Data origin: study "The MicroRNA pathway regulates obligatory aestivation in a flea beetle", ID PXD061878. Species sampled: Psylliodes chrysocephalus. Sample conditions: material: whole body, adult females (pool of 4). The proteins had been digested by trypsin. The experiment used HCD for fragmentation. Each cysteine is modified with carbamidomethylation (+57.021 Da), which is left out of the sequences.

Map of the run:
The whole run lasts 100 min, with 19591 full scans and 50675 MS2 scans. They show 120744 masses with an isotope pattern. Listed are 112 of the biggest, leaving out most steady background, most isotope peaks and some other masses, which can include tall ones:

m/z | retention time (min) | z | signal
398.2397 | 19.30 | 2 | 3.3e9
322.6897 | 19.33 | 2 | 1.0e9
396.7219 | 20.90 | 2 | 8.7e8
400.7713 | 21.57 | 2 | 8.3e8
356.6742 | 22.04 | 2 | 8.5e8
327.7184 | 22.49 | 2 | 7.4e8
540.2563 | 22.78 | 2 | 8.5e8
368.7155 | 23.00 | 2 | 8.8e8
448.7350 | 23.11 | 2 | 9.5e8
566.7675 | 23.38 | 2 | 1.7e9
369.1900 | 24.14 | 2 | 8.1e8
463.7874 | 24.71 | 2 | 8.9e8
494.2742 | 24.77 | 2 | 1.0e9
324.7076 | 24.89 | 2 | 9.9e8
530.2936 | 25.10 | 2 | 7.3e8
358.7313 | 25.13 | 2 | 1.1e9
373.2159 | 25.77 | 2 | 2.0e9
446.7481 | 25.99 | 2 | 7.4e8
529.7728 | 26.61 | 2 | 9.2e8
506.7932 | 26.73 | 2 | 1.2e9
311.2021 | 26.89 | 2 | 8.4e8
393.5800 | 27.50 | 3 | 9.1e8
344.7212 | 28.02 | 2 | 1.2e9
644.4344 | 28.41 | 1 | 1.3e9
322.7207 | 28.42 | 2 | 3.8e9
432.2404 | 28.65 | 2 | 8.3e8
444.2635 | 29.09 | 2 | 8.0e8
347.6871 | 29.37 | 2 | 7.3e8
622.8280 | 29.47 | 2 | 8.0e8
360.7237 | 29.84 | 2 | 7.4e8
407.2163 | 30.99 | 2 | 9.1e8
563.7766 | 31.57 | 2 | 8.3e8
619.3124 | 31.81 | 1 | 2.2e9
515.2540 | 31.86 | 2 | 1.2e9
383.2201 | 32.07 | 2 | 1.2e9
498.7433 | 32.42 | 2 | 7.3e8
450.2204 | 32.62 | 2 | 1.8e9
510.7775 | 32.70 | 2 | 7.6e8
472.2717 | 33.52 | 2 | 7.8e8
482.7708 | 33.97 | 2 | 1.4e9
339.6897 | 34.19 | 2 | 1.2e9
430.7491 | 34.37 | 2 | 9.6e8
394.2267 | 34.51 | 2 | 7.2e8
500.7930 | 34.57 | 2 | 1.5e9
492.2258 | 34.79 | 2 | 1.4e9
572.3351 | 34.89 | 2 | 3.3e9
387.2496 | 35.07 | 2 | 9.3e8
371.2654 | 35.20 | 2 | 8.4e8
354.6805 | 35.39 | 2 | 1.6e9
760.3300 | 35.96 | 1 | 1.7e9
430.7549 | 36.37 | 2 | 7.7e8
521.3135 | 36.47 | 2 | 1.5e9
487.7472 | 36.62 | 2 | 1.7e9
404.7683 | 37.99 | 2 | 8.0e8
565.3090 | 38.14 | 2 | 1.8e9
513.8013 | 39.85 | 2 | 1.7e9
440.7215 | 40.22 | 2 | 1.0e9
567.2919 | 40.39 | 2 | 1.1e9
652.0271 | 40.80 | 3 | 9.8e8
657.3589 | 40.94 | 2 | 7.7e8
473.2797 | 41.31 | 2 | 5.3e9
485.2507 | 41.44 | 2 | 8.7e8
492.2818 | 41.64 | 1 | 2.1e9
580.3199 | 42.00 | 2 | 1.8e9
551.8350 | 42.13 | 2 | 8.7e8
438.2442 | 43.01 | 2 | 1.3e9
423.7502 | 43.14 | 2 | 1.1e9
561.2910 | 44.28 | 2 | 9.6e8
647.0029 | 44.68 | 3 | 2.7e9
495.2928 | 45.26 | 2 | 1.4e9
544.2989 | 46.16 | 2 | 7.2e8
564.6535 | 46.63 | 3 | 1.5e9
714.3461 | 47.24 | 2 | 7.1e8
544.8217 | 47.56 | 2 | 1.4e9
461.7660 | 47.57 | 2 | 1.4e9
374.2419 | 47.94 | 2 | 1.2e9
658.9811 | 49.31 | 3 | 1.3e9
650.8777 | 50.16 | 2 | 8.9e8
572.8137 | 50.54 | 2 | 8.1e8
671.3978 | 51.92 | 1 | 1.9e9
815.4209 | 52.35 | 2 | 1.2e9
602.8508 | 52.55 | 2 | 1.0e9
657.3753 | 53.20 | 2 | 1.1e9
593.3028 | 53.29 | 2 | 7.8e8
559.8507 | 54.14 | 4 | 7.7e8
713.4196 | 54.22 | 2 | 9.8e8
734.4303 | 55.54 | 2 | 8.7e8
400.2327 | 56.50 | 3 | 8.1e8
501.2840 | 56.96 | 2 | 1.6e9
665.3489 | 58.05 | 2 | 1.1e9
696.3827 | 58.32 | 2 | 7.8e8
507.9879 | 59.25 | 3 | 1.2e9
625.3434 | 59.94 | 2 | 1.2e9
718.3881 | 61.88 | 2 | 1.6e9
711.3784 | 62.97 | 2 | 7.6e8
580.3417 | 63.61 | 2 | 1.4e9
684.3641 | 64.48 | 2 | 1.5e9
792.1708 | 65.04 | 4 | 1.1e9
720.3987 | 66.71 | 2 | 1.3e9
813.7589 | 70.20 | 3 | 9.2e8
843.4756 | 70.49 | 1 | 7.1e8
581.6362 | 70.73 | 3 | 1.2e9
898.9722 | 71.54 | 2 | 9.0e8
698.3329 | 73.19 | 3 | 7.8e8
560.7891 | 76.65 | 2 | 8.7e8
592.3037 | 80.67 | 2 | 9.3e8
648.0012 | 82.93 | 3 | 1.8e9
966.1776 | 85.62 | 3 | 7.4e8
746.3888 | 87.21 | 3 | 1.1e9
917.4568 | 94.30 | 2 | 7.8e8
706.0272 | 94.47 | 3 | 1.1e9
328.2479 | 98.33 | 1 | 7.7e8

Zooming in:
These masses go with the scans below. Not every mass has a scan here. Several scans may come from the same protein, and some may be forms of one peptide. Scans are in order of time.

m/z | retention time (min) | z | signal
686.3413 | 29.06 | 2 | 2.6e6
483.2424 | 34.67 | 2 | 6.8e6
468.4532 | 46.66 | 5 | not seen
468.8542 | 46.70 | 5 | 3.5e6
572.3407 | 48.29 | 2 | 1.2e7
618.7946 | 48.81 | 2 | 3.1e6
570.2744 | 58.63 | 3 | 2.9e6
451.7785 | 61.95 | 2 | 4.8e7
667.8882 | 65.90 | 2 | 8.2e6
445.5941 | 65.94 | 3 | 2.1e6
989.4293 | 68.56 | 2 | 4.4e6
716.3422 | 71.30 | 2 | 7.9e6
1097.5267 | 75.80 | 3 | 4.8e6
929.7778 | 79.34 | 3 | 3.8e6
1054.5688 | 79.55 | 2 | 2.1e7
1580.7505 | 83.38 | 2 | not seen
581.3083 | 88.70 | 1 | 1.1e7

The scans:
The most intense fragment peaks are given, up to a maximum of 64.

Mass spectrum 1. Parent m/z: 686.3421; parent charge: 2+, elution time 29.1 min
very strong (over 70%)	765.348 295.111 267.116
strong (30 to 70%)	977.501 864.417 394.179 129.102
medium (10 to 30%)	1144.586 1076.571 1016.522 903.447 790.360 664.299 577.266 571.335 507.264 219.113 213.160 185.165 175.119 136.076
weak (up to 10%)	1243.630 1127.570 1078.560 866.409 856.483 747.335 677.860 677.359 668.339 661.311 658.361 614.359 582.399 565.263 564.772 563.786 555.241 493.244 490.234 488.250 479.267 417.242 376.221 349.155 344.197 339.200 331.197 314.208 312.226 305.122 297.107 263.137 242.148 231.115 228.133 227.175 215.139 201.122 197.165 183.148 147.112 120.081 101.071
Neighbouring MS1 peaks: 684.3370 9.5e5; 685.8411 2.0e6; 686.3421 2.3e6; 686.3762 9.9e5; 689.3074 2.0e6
Call: YMVLVTSSNSNR as its M+1 isotope
Conf.: 0.99
Close rivals: n/a
Source protein: alpha-glucosidase (PSYICH_LOCUS2102, A0A9P0CI95)
Peak assignments: 295.111 is b2, 765.348 is y7, 267.116 is a2, 864.417 is y8, 977.501 is y9, 394.179 is b3, 1076.571 is y10, 664.299 is y6, 136.076 is immonium Y, 213.160 is int(VL), 175.119 is y1, 577.266 is y5, 507.264 is b4, 185.165 is int(VL-28), 344.197 is int(MVL), 479.267 is a4, 490.234 is y4, 312.226 is int(VLV), 201.122 is int(VT), 747.335 is y7-18, 231.115 is int(MV), 314.208 is int(LVT)

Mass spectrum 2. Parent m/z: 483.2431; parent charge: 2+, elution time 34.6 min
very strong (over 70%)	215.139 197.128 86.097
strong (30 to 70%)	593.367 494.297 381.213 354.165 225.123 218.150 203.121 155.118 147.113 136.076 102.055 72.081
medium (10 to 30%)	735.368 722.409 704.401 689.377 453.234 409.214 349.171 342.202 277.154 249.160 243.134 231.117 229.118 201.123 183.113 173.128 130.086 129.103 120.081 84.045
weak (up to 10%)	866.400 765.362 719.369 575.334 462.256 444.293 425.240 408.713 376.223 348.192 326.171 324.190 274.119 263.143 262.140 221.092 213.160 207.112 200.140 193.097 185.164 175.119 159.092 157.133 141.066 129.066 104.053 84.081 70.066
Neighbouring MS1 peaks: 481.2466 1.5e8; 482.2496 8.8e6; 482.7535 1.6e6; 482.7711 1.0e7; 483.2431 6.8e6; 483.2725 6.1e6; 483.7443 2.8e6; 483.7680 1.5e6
Call: VMSWLSDK
Conf.: 0.99
Close rivals: n/a
Source protein: alpha-glucosidase (PSYICH_LOCUS2102, A0A9P0CI95)
Peak assignments: 86.097 is immonium L/I, 72.081 is immonium V, 203.121 is a2, 147.113 is y1, 735.368 is y6, 129.103 is y1-18, 349.171 is y3, 130.086 is y1-17, 231.117 is b2, 462.256 is y4, 84.081 is immonium K-17, 104.053 is immonium M, 159.092 is immonium W, 866.400 is y7, 262.140 is y2
Further peaks fit a co-eluting peptide: ELEVLYAK/2 at m/z 482.77, with 218.150 is y2, 243.134 is b2, 381.213 is y3, 494.297 is y4, 593.367 is y5, 722.409 is y6

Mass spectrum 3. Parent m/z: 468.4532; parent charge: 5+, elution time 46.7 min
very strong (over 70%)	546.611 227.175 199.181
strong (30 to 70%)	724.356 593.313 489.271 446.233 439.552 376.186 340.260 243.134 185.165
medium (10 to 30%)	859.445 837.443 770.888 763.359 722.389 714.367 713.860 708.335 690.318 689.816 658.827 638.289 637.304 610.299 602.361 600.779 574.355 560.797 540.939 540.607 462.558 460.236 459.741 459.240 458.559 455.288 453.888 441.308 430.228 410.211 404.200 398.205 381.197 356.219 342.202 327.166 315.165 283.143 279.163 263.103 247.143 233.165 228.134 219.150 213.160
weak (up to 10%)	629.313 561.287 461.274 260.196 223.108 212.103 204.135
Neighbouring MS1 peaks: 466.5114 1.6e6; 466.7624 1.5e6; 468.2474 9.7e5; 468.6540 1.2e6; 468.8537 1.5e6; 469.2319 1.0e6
Call: IILDFVPNHTSNKHEWFIK
Conf.: 0.99
Close rivals: n/a
Source protein: alpha-glucosidase (PSYICH_LOCUS2102, A0A9P0CI95)
Peak assignments: 227.175 is b2, 546.611 is y13^3, 199.181 is a2, 340.260 is b3, 489.271 is int(ILDF), 376.186 is int(LDF), 455.288 is b4, 602.361 is b5, 714.367 is y11^2 13C, 430.228 is y6^2, 713.860 is y11^2, 342.202 is int(ILD), 859.445 is y6, 770.888 is y12^2, 722.389 is y5, 260.196 is y2, 204.135 is y3^2

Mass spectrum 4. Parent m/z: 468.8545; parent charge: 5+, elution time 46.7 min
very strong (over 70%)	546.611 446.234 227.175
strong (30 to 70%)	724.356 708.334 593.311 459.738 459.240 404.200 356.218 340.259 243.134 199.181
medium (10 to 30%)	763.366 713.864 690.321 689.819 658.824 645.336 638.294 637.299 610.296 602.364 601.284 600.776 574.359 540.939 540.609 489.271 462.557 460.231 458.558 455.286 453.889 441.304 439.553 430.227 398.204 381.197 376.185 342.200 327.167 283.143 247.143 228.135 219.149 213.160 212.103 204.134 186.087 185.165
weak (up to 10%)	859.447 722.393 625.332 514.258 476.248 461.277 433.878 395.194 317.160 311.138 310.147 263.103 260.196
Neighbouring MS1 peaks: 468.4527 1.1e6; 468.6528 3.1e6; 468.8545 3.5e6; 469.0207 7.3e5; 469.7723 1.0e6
Call: IILDFVPNHTSNKHEWFIK as its M+2 isotope
Conf.: 0.98
Close rivals: n/a
Source protein: alpha-glucosidase (PSYICH_LOCUS2102, A0A9P0CI95)
Peak assignments: 227.175 is b2, 546.611 is y13^3, 199.181 is a2, 340.259 is b3, 489.271 is int(ILDF), 376.185 is int(LDF), 455.286 is b4, 430.227 is y6^2, 713.864 is y11^2, 342.200 is int(ILD), 645.336 is y10^2, 204.134 is y3^2, 514.258 is y12^3, 722.393 is y5, 859.447 is y6, 260.196 is y2, 476.248 is y11^3

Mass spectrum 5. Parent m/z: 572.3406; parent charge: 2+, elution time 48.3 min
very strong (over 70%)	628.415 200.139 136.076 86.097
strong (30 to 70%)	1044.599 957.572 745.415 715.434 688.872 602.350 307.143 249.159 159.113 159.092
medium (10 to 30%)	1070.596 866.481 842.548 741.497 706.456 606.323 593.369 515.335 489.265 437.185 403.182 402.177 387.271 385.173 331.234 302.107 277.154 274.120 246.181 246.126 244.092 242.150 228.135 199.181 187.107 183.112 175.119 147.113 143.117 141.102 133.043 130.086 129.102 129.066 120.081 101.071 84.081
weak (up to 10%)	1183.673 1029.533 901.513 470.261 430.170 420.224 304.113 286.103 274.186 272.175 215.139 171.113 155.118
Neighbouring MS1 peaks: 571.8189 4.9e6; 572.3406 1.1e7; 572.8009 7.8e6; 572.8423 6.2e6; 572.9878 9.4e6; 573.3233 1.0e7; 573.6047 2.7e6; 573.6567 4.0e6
Call: VSDTILQIVR
Conf.: 0.99
Close rivals: n/a
Source protein: alpha-glucosidase (PSYICH_LOCUS2102, A0A9P0CI95)
Peak assignments: 86.097 is immonium L/I, 628.415 is y5, 957.572 is y8, 159.113 is a2, 1044.599 is y9, 187.107 is b2, 741.497 is y6, 515.335 is y4, 175.119 is y1, 842.548 is y7, 403.182 is b4, 101.071 is immonium Q, 385.173 is b4-18, 387.271 is y3, 274.186 is y2, 286.103 is int(SDT-18), 304.113 is int(SDT)
Further peaks fit a co-eluting peptide: GADWIINEVK/2 at m/z 572.80, with 129.066 is b2, 147.113 is y1, 244.092 is b3, 246.181 is y2, 430.170 is b4, 489.265 is y4, 602.350 is y5, 715.434 is y6, 901.513 is y7

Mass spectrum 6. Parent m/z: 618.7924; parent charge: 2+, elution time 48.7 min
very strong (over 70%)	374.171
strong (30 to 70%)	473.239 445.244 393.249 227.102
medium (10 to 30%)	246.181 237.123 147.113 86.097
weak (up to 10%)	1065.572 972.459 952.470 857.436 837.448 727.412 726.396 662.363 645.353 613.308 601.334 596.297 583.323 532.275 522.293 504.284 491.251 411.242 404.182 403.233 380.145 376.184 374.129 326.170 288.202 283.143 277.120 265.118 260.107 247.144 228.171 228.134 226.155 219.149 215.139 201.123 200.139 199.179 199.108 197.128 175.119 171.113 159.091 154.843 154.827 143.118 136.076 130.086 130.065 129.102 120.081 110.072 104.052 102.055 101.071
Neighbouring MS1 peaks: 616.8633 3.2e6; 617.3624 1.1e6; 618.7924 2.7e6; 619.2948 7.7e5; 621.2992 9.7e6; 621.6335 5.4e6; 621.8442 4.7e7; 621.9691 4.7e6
Call: TYDMIYQFR
Conf.: 0.90
Close rivals: n/a
Source protein: alpha-glucosidase (PSYICH_LOCUS2102, A0A9P0CI95)
Peak assignments: 237.123 is a2, 86.097 is immonium L/I, 972.459 is y7, 120.081 is immonium F, 136.076 is immonium Y, 613.308 is y4, 380.145 is b3, 175.119 is y1, 857.436 is y6, 726.396 is y5, 265.118 is b2, 101.071 is immonium Q, 104.052 is immonium M

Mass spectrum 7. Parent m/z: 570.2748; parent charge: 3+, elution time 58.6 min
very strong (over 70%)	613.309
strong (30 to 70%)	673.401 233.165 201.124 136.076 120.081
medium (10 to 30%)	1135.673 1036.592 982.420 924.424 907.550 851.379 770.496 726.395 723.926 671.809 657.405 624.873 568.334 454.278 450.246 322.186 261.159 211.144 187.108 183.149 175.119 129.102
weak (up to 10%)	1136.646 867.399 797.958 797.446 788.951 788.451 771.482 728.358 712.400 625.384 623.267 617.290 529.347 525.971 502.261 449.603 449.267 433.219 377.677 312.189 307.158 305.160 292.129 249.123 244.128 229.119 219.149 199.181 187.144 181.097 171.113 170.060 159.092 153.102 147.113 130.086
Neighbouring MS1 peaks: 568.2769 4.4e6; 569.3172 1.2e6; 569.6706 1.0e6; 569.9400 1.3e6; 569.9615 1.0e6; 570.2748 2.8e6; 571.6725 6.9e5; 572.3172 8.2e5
Call: DLDKTYDMIYQFR as its M+1 isotope
Conf.: 0.99
Close rivals: n/a
Source protein: alpha-glucosidase (PSYICH_LOCUS2102, A0A9P0CI95)
Peak assignments: 613.309 is y4, 120.081 is immonium F, 136.076 is immonium Y, 201.124 is a2, 450.246 is y3, 851.379 is b7, 175.119 is y1, 726.395 is y5, 322.186 is y2, 982.420 is b8, 229.119 is b2, 292.129 is int(YQ), 305.160 is y2-17, 244.128 is int(DK), 307.158 is y4^2, 433.219 is y3-17

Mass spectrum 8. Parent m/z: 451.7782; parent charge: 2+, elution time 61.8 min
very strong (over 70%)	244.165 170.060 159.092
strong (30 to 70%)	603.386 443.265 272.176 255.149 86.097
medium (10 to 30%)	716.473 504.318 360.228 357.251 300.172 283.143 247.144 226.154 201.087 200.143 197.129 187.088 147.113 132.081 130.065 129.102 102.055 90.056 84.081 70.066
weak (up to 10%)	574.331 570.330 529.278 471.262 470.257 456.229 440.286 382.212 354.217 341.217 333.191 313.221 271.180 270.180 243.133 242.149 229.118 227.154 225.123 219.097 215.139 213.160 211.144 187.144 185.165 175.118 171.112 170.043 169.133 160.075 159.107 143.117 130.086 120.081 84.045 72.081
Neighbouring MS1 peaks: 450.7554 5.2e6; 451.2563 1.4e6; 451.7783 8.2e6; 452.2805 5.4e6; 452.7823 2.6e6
Call: WLVFLPK
Conf.: 0.99
Close rivals: n/a
Source protein: alpha-glucosidase (PSYICH_LOCUS2102, A0A9P0CI95)
Peak assignments: 244.165 is y2, 159.092 is immonium W, 272.176 is a2, 86.097 is immonium L/I, 443.265 is precursor-17^2, 603.386 is y5, 716.473 is y6, 300.172 is b2, 360.228 is int(LVF), 147.113 is y1, 226.154 is y2-18, 504.318 is y4, 84.081 is immonium K-17, 247.144 is int(VF), 357.251 is y3, 129.102 is y1-18, 70.066 is immonium P, 120.081 is immonium F, 72.081 is immonium V, 130.086 is y1-17, 213.160 is int(LV), 185.165 is int(LV-28), 211.144 is int(LP)

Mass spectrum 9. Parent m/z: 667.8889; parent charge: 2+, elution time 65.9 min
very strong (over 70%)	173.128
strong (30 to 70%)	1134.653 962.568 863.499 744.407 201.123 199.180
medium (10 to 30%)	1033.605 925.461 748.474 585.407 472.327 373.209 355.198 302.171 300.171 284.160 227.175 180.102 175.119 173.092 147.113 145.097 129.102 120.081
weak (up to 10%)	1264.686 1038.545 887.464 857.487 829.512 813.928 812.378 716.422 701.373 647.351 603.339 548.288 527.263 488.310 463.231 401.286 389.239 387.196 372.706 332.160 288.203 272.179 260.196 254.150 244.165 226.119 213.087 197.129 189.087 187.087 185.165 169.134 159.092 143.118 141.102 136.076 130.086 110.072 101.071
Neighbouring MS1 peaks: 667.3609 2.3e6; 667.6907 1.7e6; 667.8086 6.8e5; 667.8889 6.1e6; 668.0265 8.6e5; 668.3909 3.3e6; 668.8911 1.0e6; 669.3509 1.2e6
Call: TVTAVDYLAIIR
Conf.: 0.99
Close rivals: n/a
Source protein: alpha-glucosidase (PSYICH_LOCUS2102, A0A9P0CI95)
Peak assignments: 173.128 is a2, 1134.653 is y10, 863.499 is y7, 201.123 is b2, 962.568 is y8, 748.474 is y6, 355.198 is b4-18, 1033.605 is y9, 173.092 is int(TA), 175.119 is y1, 472.327 is y4, 284.160 is b3-18, 373.209 is b4, 302.171 is b3, 145.097 is int(TA-28), 585.407 is y5, 288.203 is y2, 401.286 is y3, 136.076 is immonium Y
Further peaks fit a co-eluting peptide: LIFPQHSNSFLLDVELK/3 at m/z 667.37, with 147.113 is y1, 227.175 is b2, 260.196 is y2, 389.239 is y3, 488.310 is y4, 603.339 is y5, 716.422 is y6, 1264.686 is y11

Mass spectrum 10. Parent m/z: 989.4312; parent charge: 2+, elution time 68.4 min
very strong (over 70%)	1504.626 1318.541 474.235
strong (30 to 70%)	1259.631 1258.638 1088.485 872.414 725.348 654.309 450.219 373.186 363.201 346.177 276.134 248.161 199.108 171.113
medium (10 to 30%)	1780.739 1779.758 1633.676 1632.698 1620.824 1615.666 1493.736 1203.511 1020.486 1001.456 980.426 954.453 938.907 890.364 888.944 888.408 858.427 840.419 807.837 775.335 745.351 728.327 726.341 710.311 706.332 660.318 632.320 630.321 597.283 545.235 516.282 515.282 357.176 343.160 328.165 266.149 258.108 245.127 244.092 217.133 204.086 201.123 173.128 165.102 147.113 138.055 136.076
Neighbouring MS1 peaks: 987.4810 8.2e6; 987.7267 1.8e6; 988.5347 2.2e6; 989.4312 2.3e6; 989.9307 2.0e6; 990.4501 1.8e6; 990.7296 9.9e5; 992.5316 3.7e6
Call: TPFQWDDSEFAGFSDTK
Conf.: 0.99
Close rivals: n/a
Source protein: alpha-glucosidase (PSYICH_LOCUS2102, A0A9P0CI95)
Peak assignments: 1504.626 is y13, 1318.541 is y12, 474.235 is b4, 248.161 is y2, 654.309 is y6, 171.113 is a2, 450.219 is y4, 199.108 is b2, 346.177 is b3, 373.186 is int(PFQ), 725.348 is y7, 276.134 is int(FQ), 872.414 is y8, 1088.485 is y10, 1203.511 is y11, 1615.666 is b14, 938.907 is y16^2, 328.165 is b3-18, 147.113 is y1, 890.364 is b7, 1632.698 is y14, 660.318 is b5, 245.127 is int(PF), 1001.456 is y9, 1779.758 is y15, 980.426 is precursor-18^2, 597.283 is y5, 217.133 is int(PF-28), 775.335 is b6, 807.837 is y14-18^2, 632.320 is a5

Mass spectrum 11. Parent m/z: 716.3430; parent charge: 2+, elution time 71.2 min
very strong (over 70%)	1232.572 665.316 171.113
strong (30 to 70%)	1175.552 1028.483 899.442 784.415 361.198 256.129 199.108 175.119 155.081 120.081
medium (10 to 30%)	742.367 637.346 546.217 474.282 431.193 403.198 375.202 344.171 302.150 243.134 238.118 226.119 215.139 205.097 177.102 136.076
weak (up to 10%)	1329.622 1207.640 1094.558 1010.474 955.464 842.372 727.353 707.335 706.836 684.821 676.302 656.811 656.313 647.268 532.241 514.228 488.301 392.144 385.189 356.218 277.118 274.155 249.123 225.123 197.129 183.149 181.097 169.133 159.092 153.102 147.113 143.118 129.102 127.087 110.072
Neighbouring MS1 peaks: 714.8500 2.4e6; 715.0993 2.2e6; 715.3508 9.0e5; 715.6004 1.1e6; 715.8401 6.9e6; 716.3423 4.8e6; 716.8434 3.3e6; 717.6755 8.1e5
Call: TPGFEDFYIWR as its M+1 isotope
Conf.: 0.99
Close rivals: n/a
Source protein: alpha-glucosidase (PSYICH_LOCUS2102, A0A9P0CI95)
Peak assignments: 665.316 is y10^2, 1232.572 is y9, 171.113 is a2, 1028.483 is y7, 899.442 is y6, 784.415 is y5, 155.081 is int(PG), 199.108 is b2, 175.119 is y1, 256.129 is b3, 361.198 is y2, 1175.552 is y8, 120.081 is immonium F, 637.346 is y4, 375.202 is a4, 302.150 is int(PGF), 474.282 is y3, 177.102 is int(GF-28), 238.118 is b3-18, 431.193 is int(PGFE), 546.217 is int(PGFED), 403.198 is b4, 205.097 is int(GF), 136.076 is immonium Y, 344.171 is y2-17, 707.335 is precursor-18^2 13C, 127.087 is int(PG-28), 706.836 is precursor-18^2, 385.189 is b4-18, 1329.622 is y10, 1010.474 is y7-18, 277.118 is int(FE), 532.241 is b5, 181.097 is b2-18, 159.092 is immonium W, 249.123 is int(FE-28), 392.144 is int(FED), 647.268 is b6, 656.811 is y10-18^2 13C, 656.313 is y10-18^2, 514.228 is b5-18

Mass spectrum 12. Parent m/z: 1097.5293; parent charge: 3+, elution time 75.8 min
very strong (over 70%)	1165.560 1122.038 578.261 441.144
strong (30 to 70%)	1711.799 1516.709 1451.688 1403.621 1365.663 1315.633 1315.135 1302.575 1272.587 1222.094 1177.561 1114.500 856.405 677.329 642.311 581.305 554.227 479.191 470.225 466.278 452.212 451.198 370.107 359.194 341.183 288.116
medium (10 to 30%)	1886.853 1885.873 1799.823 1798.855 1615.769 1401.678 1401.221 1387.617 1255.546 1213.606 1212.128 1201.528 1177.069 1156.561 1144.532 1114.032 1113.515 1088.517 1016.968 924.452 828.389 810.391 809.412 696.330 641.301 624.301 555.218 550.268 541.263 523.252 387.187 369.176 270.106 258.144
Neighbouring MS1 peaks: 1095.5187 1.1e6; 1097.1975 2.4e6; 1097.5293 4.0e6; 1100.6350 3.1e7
Call: ETGVTATWLSPIFSSPQVDQGYDIDDYRK as its M+2 isotope
Conf.: 0.99
Close rivals: n/a
Source protein: alpha-glucosidase (PSYICH_LOCUS2102, A0A9P0CI95)
Peak assignments: 1165.560 is y20^2, 1122.038 is y19^2, 1315.633 is y22^2 13C, 1222.094 is y21^2, 466.278 is y3, 1711.799 is y14, 642.311 is b7-18, 1272.587 is y10, 470.225 is b5-18, 359.194 is a4, 856.405 is y14^2, 1315.135 is y22^2, 288.116 is b3, 1451.688 is y25^2, 1365.663 is y23^2, 581.305 is y4, 809.412 is y6, 541.263 is b6-18, 1387.617 is y11, 1144.532 is y9, 1016.968 is y17^2, 387.187 is b4, 369.176 is b4-18, 924.452 is y7, 1885.873 is y16, 270.106 is b3-18, 696.330 is y5, 828.389 is b8-18, 1113.515 is y19-17^2, 1798.855 is y15, 1255.546 is y10-17, 258.144 is int(TGV), 1156.561 is y20-18^2

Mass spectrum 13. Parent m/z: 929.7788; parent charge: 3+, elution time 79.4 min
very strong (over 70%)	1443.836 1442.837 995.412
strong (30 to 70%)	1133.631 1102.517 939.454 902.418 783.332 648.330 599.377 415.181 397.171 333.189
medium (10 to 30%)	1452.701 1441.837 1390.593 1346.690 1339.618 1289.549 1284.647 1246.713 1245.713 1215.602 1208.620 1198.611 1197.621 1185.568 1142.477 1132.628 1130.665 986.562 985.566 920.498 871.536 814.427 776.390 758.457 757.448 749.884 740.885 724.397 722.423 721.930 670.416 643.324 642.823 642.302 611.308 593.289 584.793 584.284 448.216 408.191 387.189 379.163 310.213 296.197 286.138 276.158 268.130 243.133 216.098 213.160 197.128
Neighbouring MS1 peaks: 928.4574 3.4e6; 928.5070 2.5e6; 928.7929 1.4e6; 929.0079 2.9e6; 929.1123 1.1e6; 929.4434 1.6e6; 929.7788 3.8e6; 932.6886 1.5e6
Call: VIMTEAYSSIENTMLYYQSLDGTR as its M+2 isotope
Conf.: 0.85
Close rivals: other - 0.15
Source protein: alpha-glucosidase (PSYICH_LOCUS2102, A0A9P0CI95)
Peak assignments: 1102.517 is y9, 939.454 is y8, 333.189 is y3, 648.330 is y6, 1215.602 is y10, 213.160 is b2, 776.390 is y7, 216.098 is y4-17^2, 448.216 is y4

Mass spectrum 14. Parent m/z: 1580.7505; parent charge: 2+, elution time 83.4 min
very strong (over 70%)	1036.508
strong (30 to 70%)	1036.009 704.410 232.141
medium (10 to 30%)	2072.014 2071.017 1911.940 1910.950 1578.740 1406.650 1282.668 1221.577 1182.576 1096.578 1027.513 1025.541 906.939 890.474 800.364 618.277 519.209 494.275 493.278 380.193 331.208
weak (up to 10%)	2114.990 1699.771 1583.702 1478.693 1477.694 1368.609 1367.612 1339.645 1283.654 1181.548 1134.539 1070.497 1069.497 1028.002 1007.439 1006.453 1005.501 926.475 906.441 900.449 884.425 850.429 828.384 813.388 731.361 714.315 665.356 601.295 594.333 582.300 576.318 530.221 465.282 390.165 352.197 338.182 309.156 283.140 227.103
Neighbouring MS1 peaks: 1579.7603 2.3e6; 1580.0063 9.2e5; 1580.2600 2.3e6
Call: ETGVTATWLSPIFSSPQVDQGYDIDDYR
Conf.: 0.60
Close rivals: other - 0.40
Source protein: alpha-glucosidase (PSYICH_LOCUS2102, A0A9P0CI95), if the peptide is right
Peak assignments: 2114.990 is y18, 1583.702 is y13, 338.182 is y2, 828.384 is b8-18

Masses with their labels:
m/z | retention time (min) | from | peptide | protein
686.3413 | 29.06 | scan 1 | YMVLVTSSNSNR as its M+1 isotope | alpha-glucosidase (A0A9P0CI95)
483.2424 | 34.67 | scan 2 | VMSWLSDK | alpha-glucosidase (A0A9P0CI95)
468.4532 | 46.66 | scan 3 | IILDFVPNHTSNKHEWFIK | alpha-glucosidase (A0A9P0CI95)
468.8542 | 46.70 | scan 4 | IILDFVPNHTSNKHEWFIK as its M+2 isotope | alpha-glucosidase (A0A9P0CI95)
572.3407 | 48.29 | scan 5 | VSDTILQIVR | alpha-glucosidase (A0A9P0CI95)
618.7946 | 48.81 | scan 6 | TYDMIYQFR | alpha-glucosidase (A0A9P0CI95)
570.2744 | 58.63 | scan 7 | DLDKTYDMIYQFR as its M+1 isotope | alpha-glucosidase (A0A9P0CI95)
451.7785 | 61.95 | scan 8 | WLVFLPK | alpha-glucosidase (A0A9P0CI95)
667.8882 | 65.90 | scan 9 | TVTAVDYLAIIR | alpha-glucosidase (A0A9P0CI95)
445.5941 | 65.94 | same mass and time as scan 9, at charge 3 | TVTAVDYLAIIR | alpha-glucosidase (A0A9P0CI95)
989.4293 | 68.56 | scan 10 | TPFQWDDSEFAGFSDTK | alpha-glucosidase (A0A9P0CI95)
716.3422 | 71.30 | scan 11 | TPGFEDFYIWR as its M+1 isotope | alpha-glucosidase (A0A9P0CI95)
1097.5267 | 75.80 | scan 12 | ETGVTATWLSPIFSSPQVDQGYDIDDYRK as its M+2 isotope | alpha-glucosidase (A0A9P0CI95)
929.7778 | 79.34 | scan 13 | VIMTEAYSSIENTMLYYQSLDGTR as its M+2 isotope | alpha-glucosidase (A0A9P0CI95)
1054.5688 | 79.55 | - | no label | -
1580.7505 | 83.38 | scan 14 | ETGVTATWLSPIFSSPQVDQGYDIDDYR (uncertain) | alpha-glucosidase (A0A9P0CI95), if the peptide is right
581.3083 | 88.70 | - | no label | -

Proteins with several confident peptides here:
- Scans 1, 2, 3, 4, 5, 6, 7, 8, 9, 10, 11, 12 and 13: 12 peptides of alpha-glucosidase (PSYICH_LOCUS2102, A0A9P0CI95). These scans cover residues 74-102, 127-145, 150-160, 268-280, 297-320, 351-357, 438-454, 498-519, 548-559 and 561-568 of its 597 residues. Scan 14 may belong here too.